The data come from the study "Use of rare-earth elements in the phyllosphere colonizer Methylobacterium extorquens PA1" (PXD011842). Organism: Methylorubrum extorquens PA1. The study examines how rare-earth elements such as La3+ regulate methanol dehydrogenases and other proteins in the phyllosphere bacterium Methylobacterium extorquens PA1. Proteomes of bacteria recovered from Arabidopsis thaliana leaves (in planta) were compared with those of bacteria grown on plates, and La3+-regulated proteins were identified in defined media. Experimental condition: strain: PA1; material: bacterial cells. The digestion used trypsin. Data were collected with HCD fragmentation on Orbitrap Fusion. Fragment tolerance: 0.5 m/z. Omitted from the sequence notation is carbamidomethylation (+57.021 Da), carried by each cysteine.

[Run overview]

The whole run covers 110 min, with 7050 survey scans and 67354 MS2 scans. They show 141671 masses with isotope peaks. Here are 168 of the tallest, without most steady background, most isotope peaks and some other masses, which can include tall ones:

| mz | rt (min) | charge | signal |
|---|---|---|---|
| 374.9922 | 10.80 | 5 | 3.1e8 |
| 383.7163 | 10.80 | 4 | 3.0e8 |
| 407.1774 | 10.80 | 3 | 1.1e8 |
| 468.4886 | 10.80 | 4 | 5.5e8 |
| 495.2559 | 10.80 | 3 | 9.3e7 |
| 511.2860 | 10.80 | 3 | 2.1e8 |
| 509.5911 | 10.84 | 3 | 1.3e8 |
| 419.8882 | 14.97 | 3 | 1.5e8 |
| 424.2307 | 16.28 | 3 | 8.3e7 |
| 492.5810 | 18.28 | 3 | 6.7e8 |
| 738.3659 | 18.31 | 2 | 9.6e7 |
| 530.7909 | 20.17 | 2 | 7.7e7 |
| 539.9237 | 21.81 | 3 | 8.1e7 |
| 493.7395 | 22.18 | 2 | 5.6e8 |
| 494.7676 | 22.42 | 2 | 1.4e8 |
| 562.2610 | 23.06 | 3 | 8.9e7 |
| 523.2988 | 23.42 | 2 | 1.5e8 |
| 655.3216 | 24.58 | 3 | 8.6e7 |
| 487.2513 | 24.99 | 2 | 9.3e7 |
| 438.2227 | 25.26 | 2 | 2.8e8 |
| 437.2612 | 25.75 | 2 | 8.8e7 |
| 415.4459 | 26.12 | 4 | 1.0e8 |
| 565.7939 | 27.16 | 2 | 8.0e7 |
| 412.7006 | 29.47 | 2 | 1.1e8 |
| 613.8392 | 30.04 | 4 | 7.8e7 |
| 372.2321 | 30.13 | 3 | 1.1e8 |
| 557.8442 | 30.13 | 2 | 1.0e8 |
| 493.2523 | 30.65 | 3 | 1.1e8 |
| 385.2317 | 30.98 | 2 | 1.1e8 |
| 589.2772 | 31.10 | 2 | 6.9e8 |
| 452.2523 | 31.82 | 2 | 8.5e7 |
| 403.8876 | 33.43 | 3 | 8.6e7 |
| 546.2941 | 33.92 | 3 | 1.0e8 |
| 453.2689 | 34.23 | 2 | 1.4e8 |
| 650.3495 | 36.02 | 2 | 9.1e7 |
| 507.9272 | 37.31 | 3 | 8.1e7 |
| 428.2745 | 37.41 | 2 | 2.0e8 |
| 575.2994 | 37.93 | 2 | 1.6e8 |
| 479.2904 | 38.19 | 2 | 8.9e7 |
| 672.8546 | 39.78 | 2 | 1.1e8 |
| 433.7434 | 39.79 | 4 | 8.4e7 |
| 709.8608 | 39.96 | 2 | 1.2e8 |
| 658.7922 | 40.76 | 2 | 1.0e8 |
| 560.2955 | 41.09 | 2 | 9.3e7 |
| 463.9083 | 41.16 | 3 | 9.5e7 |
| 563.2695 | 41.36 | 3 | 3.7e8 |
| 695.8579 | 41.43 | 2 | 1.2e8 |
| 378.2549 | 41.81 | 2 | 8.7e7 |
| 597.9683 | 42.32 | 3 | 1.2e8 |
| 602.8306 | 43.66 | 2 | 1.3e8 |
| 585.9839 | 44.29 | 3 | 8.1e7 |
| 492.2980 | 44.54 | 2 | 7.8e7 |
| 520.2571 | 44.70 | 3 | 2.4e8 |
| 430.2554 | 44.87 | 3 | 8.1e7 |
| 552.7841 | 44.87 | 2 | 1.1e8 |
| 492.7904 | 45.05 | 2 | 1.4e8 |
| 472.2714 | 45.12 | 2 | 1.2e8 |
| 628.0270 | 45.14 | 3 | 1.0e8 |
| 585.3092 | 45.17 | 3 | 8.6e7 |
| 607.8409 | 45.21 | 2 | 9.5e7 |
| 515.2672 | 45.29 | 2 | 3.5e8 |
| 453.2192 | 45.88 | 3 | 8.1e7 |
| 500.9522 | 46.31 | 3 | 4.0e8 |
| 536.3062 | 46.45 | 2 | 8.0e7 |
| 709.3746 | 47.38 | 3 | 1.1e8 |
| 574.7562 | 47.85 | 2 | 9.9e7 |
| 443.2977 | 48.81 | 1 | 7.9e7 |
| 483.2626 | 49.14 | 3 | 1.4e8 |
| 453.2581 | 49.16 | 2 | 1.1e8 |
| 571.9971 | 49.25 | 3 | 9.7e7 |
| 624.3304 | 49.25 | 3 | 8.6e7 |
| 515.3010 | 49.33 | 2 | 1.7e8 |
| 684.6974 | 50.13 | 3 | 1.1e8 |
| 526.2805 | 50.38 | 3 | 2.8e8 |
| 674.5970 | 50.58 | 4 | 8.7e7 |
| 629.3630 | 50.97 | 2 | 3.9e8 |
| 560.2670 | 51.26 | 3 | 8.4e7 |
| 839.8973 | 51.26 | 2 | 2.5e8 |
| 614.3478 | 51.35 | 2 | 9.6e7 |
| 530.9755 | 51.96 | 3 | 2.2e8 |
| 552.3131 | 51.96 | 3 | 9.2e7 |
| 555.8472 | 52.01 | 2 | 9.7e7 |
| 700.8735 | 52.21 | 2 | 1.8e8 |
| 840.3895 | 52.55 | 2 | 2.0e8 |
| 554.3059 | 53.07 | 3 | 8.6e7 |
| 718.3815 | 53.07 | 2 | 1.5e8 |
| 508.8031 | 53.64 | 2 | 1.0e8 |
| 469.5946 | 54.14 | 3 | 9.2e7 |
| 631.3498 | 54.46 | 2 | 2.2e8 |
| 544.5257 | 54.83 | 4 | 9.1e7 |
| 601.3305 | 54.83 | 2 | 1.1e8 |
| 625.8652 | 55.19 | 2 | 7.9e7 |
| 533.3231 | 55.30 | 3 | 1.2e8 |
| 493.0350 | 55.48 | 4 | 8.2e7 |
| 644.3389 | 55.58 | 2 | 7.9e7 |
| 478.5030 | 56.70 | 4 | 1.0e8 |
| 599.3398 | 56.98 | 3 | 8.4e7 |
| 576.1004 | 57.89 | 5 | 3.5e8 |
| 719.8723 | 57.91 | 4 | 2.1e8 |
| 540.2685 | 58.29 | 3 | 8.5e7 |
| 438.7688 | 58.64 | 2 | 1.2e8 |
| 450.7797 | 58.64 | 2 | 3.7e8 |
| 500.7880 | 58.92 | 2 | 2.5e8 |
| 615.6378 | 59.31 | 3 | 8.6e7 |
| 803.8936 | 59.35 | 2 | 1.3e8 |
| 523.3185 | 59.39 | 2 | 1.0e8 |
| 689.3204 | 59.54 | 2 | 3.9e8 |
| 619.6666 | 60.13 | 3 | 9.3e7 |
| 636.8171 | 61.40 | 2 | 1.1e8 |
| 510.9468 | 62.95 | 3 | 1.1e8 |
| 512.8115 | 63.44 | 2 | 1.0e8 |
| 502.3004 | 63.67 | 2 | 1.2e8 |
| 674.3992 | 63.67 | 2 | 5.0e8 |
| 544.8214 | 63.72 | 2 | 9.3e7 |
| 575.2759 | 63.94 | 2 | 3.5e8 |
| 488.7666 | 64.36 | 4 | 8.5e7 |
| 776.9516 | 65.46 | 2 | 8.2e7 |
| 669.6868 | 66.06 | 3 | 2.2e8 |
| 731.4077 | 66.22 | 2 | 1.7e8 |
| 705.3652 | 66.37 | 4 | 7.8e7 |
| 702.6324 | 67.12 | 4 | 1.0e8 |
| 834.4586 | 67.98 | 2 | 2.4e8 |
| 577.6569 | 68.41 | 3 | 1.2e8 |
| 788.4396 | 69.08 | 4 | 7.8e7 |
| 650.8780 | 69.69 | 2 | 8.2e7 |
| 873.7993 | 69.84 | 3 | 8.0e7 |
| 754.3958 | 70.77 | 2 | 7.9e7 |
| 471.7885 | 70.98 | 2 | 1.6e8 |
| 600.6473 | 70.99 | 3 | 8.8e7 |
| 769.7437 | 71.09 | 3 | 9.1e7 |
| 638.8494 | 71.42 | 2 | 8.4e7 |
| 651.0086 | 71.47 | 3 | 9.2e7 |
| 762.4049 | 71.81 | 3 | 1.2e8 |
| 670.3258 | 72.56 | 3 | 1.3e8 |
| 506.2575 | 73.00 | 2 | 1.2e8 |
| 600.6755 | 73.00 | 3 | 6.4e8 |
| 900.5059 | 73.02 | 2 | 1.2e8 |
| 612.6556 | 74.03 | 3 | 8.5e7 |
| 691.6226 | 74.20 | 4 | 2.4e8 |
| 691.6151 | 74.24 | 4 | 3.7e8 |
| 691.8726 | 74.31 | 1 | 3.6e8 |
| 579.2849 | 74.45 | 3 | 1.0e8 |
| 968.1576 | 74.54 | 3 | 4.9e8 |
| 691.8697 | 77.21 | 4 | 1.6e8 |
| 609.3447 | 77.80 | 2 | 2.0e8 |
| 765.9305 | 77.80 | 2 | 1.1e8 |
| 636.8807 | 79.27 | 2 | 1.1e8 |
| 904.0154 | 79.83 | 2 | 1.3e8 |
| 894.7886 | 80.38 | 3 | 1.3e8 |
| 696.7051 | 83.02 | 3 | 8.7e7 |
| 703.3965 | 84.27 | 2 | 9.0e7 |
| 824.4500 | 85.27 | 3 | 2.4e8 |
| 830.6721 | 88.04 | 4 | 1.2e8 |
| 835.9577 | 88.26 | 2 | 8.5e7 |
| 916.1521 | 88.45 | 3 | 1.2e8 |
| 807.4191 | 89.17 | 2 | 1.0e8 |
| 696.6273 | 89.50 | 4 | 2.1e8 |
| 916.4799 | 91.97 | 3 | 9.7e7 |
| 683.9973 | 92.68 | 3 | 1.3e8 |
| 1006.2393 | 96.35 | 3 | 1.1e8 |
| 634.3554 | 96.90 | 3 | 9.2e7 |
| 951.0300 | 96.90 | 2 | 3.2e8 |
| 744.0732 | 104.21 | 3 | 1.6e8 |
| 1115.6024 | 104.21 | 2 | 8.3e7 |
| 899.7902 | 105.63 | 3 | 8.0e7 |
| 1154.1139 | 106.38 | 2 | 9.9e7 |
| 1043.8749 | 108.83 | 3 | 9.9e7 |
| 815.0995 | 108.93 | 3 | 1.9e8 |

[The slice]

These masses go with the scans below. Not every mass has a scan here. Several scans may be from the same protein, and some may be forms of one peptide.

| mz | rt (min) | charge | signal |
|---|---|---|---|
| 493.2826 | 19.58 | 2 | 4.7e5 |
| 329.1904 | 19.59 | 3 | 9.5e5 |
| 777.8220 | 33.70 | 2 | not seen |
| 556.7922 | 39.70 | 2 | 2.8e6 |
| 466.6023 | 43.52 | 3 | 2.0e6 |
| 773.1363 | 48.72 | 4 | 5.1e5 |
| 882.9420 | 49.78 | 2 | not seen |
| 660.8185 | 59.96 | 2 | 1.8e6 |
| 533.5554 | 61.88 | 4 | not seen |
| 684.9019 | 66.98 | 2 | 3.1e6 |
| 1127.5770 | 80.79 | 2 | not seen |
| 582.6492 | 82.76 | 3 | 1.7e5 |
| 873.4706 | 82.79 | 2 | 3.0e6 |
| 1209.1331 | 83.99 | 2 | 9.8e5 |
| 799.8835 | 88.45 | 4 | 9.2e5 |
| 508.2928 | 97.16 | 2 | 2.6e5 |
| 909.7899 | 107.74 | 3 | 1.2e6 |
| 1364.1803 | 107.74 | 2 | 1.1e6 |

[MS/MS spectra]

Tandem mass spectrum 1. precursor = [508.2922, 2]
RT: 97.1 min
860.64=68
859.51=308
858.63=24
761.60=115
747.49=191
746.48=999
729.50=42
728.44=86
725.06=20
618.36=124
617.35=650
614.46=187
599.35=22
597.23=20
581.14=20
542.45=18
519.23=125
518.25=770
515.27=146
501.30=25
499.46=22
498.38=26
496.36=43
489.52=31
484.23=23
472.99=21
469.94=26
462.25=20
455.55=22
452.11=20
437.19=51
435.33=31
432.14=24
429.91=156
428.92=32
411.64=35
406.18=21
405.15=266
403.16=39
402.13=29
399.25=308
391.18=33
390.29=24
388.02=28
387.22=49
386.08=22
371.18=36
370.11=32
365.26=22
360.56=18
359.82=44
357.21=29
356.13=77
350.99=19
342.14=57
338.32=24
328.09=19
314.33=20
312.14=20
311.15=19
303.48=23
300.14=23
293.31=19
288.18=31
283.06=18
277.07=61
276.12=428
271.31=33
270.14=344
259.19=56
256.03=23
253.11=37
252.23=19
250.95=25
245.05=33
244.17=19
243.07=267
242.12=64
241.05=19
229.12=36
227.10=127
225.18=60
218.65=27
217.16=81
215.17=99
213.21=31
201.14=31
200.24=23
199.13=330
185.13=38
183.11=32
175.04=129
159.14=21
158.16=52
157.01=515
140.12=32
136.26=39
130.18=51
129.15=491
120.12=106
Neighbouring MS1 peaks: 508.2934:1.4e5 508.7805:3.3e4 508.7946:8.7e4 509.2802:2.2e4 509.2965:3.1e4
Annotation:
ion	m/z
y1	175.04
y3	402.13
y5	617.35
y6	746.48
y7	859.51
b2	270.14
b3	399.25
b5	614.46
y1-18	157.01
y2-17	229.12
y5-18	599.35
y6-18	728.44
b2-17	253.11
a1	129.15
a3	371.18
y5+i	618.36
y6+i	747.49
y7+i	860.64
Likeliest peptide: RIETNRAR (99%)
Protein: Type VI secretion system ATPase TssH (tssH, A0AAX3WAW9, Methylorubrum extorquens)

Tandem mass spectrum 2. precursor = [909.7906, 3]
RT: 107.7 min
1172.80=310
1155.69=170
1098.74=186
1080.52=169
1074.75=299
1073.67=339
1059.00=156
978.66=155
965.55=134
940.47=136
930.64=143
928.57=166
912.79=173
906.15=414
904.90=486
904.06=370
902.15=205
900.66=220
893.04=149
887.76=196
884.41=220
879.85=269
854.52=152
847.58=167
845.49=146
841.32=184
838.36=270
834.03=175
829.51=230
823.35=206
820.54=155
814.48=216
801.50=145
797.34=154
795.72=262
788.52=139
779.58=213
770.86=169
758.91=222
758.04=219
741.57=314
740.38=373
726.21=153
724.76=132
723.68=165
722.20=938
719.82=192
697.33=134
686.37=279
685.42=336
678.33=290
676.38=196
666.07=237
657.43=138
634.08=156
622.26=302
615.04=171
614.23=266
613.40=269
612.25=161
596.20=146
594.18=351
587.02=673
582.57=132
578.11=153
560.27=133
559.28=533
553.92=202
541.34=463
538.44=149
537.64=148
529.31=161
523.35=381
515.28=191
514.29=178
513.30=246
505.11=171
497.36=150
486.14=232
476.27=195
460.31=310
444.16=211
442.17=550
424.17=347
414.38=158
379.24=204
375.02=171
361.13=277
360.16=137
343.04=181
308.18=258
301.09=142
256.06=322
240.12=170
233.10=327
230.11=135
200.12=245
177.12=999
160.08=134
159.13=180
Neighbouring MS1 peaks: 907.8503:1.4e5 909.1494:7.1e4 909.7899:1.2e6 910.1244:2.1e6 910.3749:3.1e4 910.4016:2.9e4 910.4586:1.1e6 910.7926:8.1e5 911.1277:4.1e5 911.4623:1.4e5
Annotation:
ion	m/z
y2	177.12
y3	308.18
y4	379.24
b5	460.31
b6	559.28
b9	845.49
b11	1073.67
b15(2+)	722.20
b18(2+)	893.04
b19(2+)	928.57
b6-18	541.34
a2 or y2-18	159.13
b12-17 or y12-17	1155.69
b12 or y12	1172.80
p-18(3+)	904.06
b6+i	560.27
Likeliest peptide: VSATTVAQSLDVAQALTQAGYTATAMTG (90%)
Protein: Heavy metal transporter (BK022_06545, A0A1S1PBE3, Methylorubrum extorquens)

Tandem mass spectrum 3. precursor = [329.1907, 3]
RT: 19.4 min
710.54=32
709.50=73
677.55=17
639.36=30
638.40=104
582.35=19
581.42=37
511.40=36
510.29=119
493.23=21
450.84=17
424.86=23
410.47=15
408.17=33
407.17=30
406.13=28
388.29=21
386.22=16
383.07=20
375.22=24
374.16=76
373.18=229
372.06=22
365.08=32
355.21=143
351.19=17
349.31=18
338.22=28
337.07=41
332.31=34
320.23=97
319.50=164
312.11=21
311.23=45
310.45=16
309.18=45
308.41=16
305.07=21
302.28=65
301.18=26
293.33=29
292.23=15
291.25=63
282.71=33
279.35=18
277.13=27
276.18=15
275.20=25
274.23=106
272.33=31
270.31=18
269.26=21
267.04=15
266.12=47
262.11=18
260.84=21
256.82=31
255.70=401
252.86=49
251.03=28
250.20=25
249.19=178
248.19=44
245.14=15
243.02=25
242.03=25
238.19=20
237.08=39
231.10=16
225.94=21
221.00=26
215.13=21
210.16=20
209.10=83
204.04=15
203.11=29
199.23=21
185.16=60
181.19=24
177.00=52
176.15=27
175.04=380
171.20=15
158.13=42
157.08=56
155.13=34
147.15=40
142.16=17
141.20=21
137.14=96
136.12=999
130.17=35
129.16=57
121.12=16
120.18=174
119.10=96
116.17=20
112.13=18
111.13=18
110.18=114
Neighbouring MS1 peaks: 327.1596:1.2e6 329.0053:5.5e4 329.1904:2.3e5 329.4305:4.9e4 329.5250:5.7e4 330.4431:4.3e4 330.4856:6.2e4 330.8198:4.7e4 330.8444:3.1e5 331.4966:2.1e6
Annotation:
ion	m/z
y1	175.04
y2	274.23
y3	373.18
y4	510.29
y4(2+)	255.70
y5	581.42
y6	638.40
y6(2+)	319.50
y7	709.50
b2	277.13
a2	249.19
y7(2+) or y3-18	355.21
immonium H	110.18
immonium Y	136.12
y3+i	374.16
y4+i	511.40
y5+i	582.35
y6+i	639.36
y7+i	710.54
Likeliest peptide: YLAGAHVVR (99%)
Protein: NADP oxidoreductase (BK022_13760, A0A1S1P4N8, Methylorubrum extorquens)

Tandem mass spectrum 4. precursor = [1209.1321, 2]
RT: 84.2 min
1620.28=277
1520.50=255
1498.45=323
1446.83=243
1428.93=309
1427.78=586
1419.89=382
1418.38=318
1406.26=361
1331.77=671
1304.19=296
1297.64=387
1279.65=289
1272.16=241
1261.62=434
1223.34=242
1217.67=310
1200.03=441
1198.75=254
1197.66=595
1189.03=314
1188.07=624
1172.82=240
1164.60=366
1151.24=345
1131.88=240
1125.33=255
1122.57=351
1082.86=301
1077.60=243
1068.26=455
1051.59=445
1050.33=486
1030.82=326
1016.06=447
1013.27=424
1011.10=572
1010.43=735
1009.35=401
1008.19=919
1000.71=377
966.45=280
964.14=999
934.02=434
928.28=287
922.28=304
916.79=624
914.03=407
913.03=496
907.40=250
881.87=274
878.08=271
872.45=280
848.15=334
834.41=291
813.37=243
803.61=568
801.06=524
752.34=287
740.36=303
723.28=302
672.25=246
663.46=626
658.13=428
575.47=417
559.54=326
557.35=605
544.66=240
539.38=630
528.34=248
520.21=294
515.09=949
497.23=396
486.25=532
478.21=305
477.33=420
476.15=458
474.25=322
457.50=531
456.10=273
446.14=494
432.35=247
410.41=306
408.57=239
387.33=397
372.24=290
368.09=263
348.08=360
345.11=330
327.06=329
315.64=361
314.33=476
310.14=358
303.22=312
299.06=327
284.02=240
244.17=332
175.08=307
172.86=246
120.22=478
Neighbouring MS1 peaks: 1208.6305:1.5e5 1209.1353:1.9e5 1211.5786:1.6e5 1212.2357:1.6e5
Annotation: nothing assigned
Likeliest peptide: not identified

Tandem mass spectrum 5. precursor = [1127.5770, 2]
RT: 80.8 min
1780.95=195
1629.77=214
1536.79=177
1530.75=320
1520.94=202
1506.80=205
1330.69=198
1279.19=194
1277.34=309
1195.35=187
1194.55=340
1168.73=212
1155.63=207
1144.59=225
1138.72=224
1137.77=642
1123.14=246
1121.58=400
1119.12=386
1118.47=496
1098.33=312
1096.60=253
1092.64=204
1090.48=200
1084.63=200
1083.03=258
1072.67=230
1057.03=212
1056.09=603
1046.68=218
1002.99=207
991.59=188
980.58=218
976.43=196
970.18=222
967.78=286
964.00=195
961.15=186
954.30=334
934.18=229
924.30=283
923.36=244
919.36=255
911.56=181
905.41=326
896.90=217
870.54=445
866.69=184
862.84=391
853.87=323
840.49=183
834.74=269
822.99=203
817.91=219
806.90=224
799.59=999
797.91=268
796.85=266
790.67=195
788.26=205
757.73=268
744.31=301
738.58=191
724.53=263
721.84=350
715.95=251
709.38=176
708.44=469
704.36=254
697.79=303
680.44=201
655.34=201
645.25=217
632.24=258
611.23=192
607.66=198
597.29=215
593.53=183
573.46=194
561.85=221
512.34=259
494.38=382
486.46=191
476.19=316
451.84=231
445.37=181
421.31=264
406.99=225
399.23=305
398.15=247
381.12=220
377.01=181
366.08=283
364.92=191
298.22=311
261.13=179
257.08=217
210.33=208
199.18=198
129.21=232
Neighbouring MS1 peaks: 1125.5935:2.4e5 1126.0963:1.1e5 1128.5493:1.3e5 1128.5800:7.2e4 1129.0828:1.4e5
Annotation:
ion	m/z
y4	476.19
y7	799.59
y8	870.54
y10	1072.67
y15	1530.75
y16	1629.77
b2	199.18
b4	399.23
b5	512.34
b7	724.53
b9	967.78
y1-18	129.21
b5-18	494.38
p-18(2+)	1118.47
Likeliest peptide: TPLSIIVNEASGSDAPPELSEK (99%)
Protein: histidine kinase (KEC54_08210, A0AAX3WMS3, Methylorubrum extorquens)

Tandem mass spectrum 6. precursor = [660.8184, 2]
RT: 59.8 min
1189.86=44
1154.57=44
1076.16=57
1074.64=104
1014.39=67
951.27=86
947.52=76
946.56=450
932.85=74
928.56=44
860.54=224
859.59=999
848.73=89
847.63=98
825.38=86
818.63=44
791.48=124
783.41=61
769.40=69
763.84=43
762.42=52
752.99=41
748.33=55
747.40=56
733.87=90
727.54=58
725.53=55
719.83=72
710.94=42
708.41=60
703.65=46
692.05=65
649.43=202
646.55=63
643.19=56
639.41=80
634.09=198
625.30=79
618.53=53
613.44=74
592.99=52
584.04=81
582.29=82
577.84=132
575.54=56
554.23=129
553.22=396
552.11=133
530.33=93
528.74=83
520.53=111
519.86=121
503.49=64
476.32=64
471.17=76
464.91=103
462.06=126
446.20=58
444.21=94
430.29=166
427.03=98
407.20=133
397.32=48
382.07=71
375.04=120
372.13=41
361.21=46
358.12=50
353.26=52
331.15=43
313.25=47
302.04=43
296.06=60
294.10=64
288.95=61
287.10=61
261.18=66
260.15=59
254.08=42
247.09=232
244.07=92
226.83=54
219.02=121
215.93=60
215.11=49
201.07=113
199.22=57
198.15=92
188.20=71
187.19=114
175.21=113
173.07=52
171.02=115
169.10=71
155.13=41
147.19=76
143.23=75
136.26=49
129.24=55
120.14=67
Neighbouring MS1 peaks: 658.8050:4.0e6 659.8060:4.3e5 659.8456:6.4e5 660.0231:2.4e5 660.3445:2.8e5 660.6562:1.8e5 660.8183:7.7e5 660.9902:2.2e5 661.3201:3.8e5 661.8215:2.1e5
Annotation:
ion	m/z
y1	175.21
y3	407.20
y4	520.53
y5	649.43
y6	762.42
y7	859.59
y7(2+)	430.29
y8	946.56
y9	1074.64
b2	247.09
b3	375.04
b4	462.06
y8-18	928.56
y8-18(2+)	464.91
b3-17	358.12
b4-18	444.21
b7-18	783.41
a2	219.02
y7+i	860.54
y8+i	947.52
Likeliest peptide: MDQSPIELTMR (99%)
Protein: Heavy metal transporter (BK022_06545, A0A1S1PBE3, Methylorubrum extorquens)

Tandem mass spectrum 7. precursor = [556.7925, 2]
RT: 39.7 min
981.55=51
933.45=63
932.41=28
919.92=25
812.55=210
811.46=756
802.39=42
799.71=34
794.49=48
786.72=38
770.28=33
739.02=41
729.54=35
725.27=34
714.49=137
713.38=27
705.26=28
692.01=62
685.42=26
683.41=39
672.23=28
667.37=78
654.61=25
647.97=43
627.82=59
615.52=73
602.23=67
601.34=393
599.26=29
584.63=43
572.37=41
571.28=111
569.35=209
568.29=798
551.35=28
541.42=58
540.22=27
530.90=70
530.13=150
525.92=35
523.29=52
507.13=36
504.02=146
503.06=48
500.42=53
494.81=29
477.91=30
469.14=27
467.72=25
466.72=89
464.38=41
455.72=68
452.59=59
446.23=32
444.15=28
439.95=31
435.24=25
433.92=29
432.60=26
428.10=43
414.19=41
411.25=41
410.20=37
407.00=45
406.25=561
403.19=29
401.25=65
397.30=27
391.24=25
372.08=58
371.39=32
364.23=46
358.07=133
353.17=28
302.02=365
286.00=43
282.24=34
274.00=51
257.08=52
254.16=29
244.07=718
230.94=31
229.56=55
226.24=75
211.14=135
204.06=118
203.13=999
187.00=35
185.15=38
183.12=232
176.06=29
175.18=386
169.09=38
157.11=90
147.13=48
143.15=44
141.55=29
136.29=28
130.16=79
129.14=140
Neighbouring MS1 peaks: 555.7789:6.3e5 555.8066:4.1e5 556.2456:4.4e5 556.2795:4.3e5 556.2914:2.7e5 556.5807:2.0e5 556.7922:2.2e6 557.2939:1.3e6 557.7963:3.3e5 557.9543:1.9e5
Annotation:
ion	m/z
y1	147.13
y2	244.07
y5	530.13
y6	601.34
y7	714.49
y7(2+)	358.07
y8	811.46
y8(2+)	406.25
y10	981.55
b2	203.13
b3	302.02
y1-18	129.14
b2-18	185.15
a2	175.18
y6+i	602.23
y8+i	812.55
Likeliest peptide: MAVPIAGNDPK (99%)
Protein: NADP oxidoreductase (BK022_13760, A0A1S1P4N8, Methylorubrum extorquens)

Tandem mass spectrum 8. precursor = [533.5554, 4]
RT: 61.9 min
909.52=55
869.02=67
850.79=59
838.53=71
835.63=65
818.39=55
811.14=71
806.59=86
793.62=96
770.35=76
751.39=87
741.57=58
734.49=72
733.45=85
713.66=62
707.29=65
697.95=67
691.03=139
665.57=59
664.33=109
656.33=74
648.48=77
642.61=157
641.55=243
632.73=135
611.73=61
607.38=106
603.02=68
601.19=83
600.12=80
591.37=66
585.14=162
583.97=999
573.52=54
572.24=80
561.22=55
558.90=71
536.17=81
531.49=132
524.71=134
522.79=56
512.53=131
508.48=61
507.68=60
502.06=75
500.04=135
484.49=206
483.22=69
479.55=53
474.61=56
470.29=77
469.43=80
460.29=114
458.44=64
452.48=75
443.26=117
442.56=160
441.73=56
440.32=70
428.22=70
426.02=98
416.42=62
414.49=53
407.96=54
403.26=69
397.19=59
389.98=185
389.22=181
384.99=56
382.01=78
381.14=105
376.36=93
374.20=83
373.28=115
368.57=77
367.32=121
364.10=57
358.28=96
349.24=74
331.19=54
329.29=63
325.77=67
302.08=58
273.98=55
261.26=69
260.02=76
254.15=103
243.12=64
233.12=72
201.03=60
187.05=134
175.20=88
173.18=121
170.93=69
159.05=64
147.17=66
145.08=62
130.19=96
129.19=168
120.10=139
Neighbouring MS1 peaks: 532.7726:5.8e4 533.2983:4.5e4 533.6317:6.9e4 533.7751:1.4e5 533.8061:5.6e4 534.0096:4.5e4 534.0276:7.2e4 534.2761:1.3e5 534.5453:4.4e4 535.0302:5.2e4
Annotation:
ion	m/z
y1	175.20
y2	331.19
y8(2+)	443.26
y9(2+)	500.04
y11(2+)	583.97
y12(2+)	641.55
y13(2+)	691.03
b2	254.15
b7	751.39
b7(2+)	376.36
b8(2+)	426.02
b7-18	733.45
Likeliest peptide: PRPPTTTVDPALDAAALLRR (95%)
Protein: Peptide ABC transporter permease (KEC54_13150, A0A1P8QUJ8, Methylorubrum extorquens)

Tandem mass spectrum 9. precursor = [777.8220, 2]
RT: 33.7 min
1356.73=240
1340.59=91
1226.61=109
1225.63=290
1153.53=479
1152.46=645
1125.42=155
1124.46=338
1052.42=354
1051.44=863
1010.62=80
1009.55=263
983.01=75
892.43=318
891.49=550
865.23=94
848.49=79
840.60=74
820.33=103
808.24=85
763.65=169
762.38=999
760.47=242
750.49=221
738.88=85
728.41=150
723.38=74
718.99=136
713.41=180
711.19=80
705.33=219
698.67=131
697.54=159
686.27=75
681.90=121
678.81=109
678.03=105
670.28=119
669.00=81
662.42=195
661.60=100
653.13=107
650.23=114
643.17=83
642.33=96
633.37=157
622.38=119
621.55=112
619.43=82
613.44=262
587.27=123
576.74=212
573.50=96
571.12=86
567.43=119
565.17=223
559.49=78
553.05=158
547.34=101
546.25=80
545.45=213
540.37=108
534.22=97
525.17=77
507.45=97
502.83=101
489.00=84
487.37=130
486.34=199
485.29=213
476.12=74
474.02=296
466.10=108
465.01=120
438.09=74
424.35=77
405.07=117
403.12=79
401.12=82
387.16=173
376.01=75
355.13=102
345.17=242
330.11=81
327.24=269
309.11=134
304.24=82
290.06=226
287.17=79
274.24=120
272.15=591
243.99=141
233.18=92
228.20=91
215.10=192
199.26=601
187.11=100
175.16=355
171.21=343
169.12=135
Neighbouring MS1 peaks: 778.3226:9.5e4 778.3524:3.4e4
Annotation:
ion	m/z
y1	175.16
y2	274.24
y3	345.17
y5	545.45
y6	705.33
y7	762.38
y8	891.49
y9	1051.44
y10	1152.46
y10(2+)	576.74
y11(2+)	642.33
y12	1340.59
y13(2+)	728.41
b2	215.10
b3	272.15
b4	403.12
y3-18	327.24
a2	187.11
a5	476.12
y5+i	546.25
y8+i	892.43
y9+i	1052.42
y10+i	1153.53
Likeliest peptide: VDGMTCEGCAEAVR (99%)
Protein: Heavy metal transporter (BK022_06545, A0A1S1PBE3, Methylorubrum extorquens)

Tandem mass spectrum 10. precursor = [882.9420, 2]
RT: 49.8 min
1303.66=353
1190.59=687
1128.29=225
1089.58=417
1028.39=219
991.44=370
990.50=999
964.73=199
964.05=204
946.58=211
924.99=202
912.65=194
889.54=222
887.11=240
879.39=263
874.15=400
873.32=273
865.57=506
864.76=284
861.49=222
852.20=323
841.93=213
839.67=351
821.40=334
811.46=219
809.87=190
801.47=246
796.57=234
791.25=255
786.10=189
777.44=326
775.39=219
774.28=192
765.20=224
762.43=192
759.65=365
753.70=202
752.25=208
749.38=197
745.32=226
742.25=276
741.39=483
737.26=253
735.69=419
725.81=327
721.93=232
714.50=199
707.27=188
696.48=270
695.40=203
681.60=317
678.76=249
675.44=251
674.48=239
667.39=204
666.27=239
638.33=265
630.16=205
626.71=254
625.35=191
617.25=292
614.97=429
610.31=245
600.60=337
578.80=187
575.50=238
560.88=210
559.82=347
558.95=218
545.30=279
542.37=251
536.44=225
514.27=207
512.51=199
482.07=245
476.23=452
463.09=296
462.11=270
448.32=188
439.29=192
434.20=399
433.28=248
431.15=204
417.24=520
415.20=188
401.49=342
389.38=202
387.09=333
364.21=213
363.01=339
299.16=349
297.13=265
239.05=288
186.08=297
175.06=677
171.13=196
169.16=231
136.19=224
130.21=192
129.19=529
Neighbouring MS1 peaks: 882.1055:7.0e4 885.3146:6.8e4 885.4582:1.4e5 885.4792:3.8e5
Annotation:
ion	m/z
y1	175.06
y3	387.09
y5	617.25
y8	889.54
y9	990.50
y10	1089.58
y10(2+)	545.30
y11	1190.59
y12	1303.66
y14(2+)	762.43
b2	171.13
b4	299.16
b5	462.11
a5	434.20
y7 or b8	775.39
p-18(2+)	874.15
immonium Y	136.19
y9+i	991.44
Likeliest peptide: VAAGYLTVTNTGTEPDR (99%)
Protein: Copper chaperone PCu(A)C (KEC54_08055, A0AAX3WM57, Methylorubrum extorquens)

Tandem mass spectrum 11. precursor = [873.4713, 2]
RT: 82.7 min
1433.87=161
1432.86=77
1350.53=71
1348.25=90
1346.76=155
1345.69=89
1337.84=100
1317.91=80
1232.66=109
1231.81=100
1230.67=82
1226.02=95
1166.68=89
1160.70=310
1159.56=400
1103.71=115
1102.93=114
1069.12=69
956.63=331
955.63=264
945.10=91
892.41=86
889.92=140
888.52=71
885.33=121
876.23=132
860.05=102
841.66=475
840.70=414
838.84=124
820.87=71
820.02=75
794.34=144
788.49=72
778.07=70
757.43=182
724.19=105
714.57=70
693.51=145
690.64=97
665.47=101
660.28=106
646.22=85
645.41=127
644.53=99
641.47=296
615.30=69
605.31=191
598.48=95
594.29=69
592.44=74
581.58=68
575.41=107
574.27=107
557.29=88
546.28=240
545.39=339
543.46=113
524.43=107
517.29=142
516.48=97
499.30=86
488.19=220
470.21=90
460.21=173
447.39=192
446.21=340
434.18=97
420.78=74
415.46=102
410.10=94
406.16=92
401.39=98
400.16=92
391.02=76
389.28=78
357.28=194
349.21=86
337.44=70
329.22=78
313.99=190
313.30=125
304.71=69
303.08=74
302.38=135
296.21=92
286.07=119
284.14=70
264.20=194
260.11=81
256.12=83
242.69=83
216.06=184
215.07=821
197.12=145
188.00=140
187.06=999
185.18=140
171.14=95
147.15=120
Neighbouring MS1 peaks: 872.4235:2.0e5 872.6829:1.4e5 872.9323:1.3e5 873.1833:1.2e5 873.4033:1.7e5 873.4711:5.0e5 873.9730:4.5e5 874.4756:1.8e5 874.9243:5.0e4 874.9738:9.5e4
Annotation:
ion	m/z
y1	147.15
y2	260.11
y3	389.28
y4	446.21
y5	545.39
y8	840.70
y8(2+)	420.78
y9	955.63
y11	1159.56
y12	1230.67
y13	1345.69
y14	1432.86
b2	215.07
b3	313.99
b4	401.39
b2-18	197.12
b3-18	296.21
b9-18	888.52
a2	187.06
a3	286.07
a5	488.19
y11+i	1160.70
Likeliest peptide: TLVSDAGFDPVVVGELK (99%)
Protein: NADP oxidoreductase (BK022_13760, A0A1S1P4N8, Methylorubrum extorquens)

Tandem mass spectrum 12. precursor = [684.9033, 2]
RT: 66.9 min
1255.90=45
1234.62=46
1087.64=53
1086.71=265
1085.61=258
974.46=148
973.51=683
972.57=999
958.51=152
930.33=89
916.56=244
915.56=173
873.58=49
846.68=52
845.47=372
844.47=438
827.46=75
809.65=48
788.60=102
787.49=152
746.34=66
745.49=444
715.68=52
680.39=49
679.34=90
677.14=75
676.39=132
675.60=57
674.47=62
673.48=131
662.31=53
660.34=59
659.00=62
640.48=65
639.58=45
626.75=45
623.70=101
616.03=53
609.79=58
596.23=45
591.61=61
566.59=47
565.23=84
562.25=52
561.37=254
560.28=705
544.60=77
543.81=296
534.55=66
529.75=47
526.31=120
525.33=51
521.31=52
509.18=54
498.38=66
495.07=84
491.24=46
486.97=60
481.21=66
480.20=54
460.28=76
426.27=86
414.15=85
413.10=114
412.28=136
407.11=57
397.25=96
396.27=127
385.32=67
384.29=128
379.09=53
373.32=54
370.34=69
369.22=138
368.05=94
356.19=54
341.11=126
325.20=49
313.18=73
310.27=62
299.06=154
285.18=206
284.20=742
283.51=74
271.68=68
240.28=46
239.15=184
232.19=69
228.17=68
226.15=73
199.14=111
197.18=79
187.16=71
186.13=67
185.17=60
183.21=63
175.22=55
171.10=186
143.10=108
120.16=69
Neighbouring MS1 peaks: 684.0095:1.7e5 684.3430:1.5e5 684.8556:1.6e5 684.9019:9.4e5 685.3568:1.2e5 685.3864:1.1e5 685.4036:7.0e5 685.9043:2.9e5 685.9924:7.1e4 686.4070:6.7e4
Annotation:
ion	m/z
y1	175.22
y2	232.19
y6	560.28
y7	673.48
y8	787.49
y9	844.47
y10	915.56
y11	972.57
y12	1085.61
b2	171.10
b3	284.20
b4	397.25
b6	525.33
y9-17	827.46
b8-17	679.34
a2	143.10
a4	369.22
a5	426.27
y6+i	561.37
y7+i	674.47
b8-17+i	680.39
y11+i	973.51
Likeliest peptide: IGIIGAGNIGGTLGR (99%)
Protein: NADP oxidoreductase (BK022_13760, A0A1S1P4N8, Methylorubrum extorquens)

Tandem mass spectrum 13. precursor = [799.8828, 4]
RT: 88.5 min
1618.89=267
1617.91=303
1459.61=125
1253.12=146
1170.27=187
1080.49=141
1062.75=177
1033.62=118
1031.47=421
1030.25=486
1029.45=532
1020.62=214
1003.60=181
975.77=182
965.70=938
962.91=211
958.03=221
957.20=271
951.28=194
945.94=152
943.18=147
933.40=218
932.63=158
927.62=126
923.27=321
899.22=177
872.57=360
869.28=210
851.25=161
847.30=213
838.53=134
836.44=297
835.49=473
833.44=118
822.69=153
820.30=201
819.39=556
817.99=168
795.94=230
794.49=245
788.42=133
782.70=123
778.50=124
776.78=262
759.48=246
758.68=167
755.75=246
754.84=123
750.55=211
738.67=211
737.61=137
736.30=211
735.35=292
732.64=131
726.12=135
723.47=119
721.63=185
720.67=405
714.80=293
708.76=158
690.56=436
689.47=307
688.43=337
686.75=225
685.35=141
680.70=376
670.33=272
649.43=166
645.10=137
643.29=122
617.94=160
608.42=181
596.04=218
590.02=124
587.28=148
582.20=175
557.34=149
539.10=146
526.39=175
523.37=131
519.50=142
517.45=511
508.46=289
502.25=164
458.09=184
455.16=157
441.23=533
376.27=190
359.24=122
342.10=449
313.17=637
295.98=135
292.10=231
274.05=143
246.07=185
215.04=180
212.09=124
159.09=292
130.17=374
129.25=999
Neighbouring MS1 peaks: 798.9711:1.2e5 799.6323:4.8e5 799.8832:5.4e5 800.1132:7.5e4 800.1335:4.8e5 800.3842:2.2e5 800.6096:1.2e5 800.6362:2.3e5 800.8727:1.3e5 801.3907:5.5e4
Annotation: nothing assigned
Likeliest peptide: unknown

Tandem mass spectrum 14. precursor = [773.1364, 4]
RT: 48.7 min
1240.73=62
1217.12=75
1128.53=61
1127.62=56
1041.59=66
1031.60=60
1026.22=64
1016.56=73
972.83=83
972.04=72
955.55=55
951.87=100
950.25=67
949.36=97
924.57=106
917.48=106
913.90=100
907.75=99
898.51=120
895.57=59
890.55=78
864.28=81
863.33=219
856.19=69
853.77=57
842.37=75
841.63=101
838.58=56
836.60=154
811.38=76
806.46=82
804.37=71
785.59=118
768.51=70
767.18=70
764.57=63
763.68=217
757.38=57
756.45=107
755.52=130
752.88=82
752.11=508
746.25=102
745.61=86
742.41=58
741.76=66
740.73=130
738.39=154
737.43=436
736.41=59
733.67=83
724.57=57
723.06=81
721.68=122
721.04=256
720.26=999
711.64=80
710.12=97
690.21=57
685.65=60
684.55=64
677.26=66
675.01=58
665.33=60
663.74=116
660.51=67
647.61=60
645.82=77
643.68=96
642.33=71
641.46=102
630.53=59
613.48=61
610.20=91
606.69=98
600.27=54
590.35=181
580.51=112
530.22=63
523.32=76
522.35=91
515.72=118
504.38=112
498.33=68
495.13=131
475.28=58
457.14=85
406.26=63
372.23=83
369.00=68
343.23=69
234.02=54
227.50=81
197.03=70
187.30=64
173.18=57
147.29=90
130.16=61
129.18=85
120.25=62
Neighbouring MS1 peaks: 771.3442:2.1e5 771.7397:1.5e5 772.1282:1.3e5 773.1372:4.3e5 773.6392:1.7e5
Annotation:
ion	m/z
y1	147.29
y4	475.28
y5	590.35
y6	737.43
y7	836.60
y8	907.75
b8	841.63
b10	1041.59
b12	1240.73
b15(2+)	806.46
b16(2+)	863.33
b17(2+)	898.51
b18(2+)	949.36
b22(3+)	752.11
y1-18	129.18
b9-18	924.57
b14-18(2+)	733.67
immonium F	120.25
y6+i	738.39
Likeliest peptide: KVECAGPVTVAQKDQIATGDNAVFDQEAK (99%)
Protein: Organic solvent tolerance protein OstA (KEC54_14165, A0AAX3WAX1, Methylorubrum extorquens)

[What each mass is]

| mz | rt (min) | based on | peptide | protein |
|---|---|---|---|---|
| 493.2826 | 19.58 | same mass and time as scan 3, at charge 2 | YLAGAHVVR | NADP oxidoreductase (A0A1S1P4N8) |
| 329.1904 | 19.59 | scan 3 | YLAGAHVVR | NADP oxidoreductase (A0A1S1P4N8) |
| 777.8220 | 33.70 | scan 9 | VDGMTCEGCAEAVR | Heavy metal transporter (A0A1S1PBE3) |
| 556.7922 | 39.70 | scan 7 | MAVPIAGNDPK | NADP oxidoreductase (A0A1S1P4N8) |
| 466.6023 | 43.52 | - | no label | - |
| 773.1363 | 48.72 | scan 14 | KVECAGPVTVAQKDQIATGDNAVFDQEAK | Organic solvent tolerance protein OstA (A0AAX3WAX1) |
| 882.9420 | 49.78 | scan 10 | VAAGYLTVTNTGTEPDR | Copper chaperone PCu(A)C (A0AAX3WM57) |
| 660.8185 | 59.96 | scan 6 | MDQSPIELTMR | Heavy metal transporter (A0A1S1PBE3) |
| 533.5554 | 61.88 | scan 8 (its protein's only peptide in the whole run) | PRPPTTTVDPALDAAALLRR | Peptide ABC transporter permease (A0A1P8QUJ8) (rests on one peptide) |
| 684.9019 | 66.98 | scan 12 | IGIIGAGNIGGTLGR | NADP oxidoreductase (A0A1S1P4N8) |
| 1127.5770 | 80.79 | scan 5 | TPLSIIVNEASGSDAPPELSEK | histidine kinase (A0AAX3WMS3) |
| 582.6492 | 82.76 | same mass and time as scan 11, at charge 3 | TLVSDAGFDPVVVGELK | NADP oxidoreductase (A0A1S1P4N8) |
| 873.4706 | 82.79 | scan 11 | TLVSDAGFDPVVVGELK | NADP oxidoreductase (A0A1S1P4N8) |
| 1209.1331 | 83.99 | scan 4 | no label | - |
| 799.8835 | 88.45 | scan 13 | no label | - |
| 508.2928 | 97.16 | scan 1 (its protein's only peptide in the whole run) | RIETNRAR | tssH (rests on one peptide) |
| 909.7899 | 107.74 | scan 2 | VSATTVAQSLDVAQALTQAGYTATAMTG | Heavy metal transporter (A0A1S1PBE3) |
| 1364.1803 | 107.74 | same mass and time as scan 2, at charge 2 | VSATTVAQSLDVAQALTQAGYTATAMTG | Heavy metal transporter (A0A1S1PBE3) |

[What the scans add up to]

- Scans 2, 6 and 9: 3 peptides of Heavy metal transporter (BK022_06545, A0A1S1PBE3, Methylorubrum extorquens). These scans cover residues 1-25 and 46-73 of its 73 residues.
- Scans 3, 7, 11 and 12: 4 peptides of NADP oxidoreductase (BK022_13760, A0A1S1P4N8, Methylorubrum extorquens). These scans cover residues 40-54, 154-162, 183-193 and 200-216 of its 245 residues.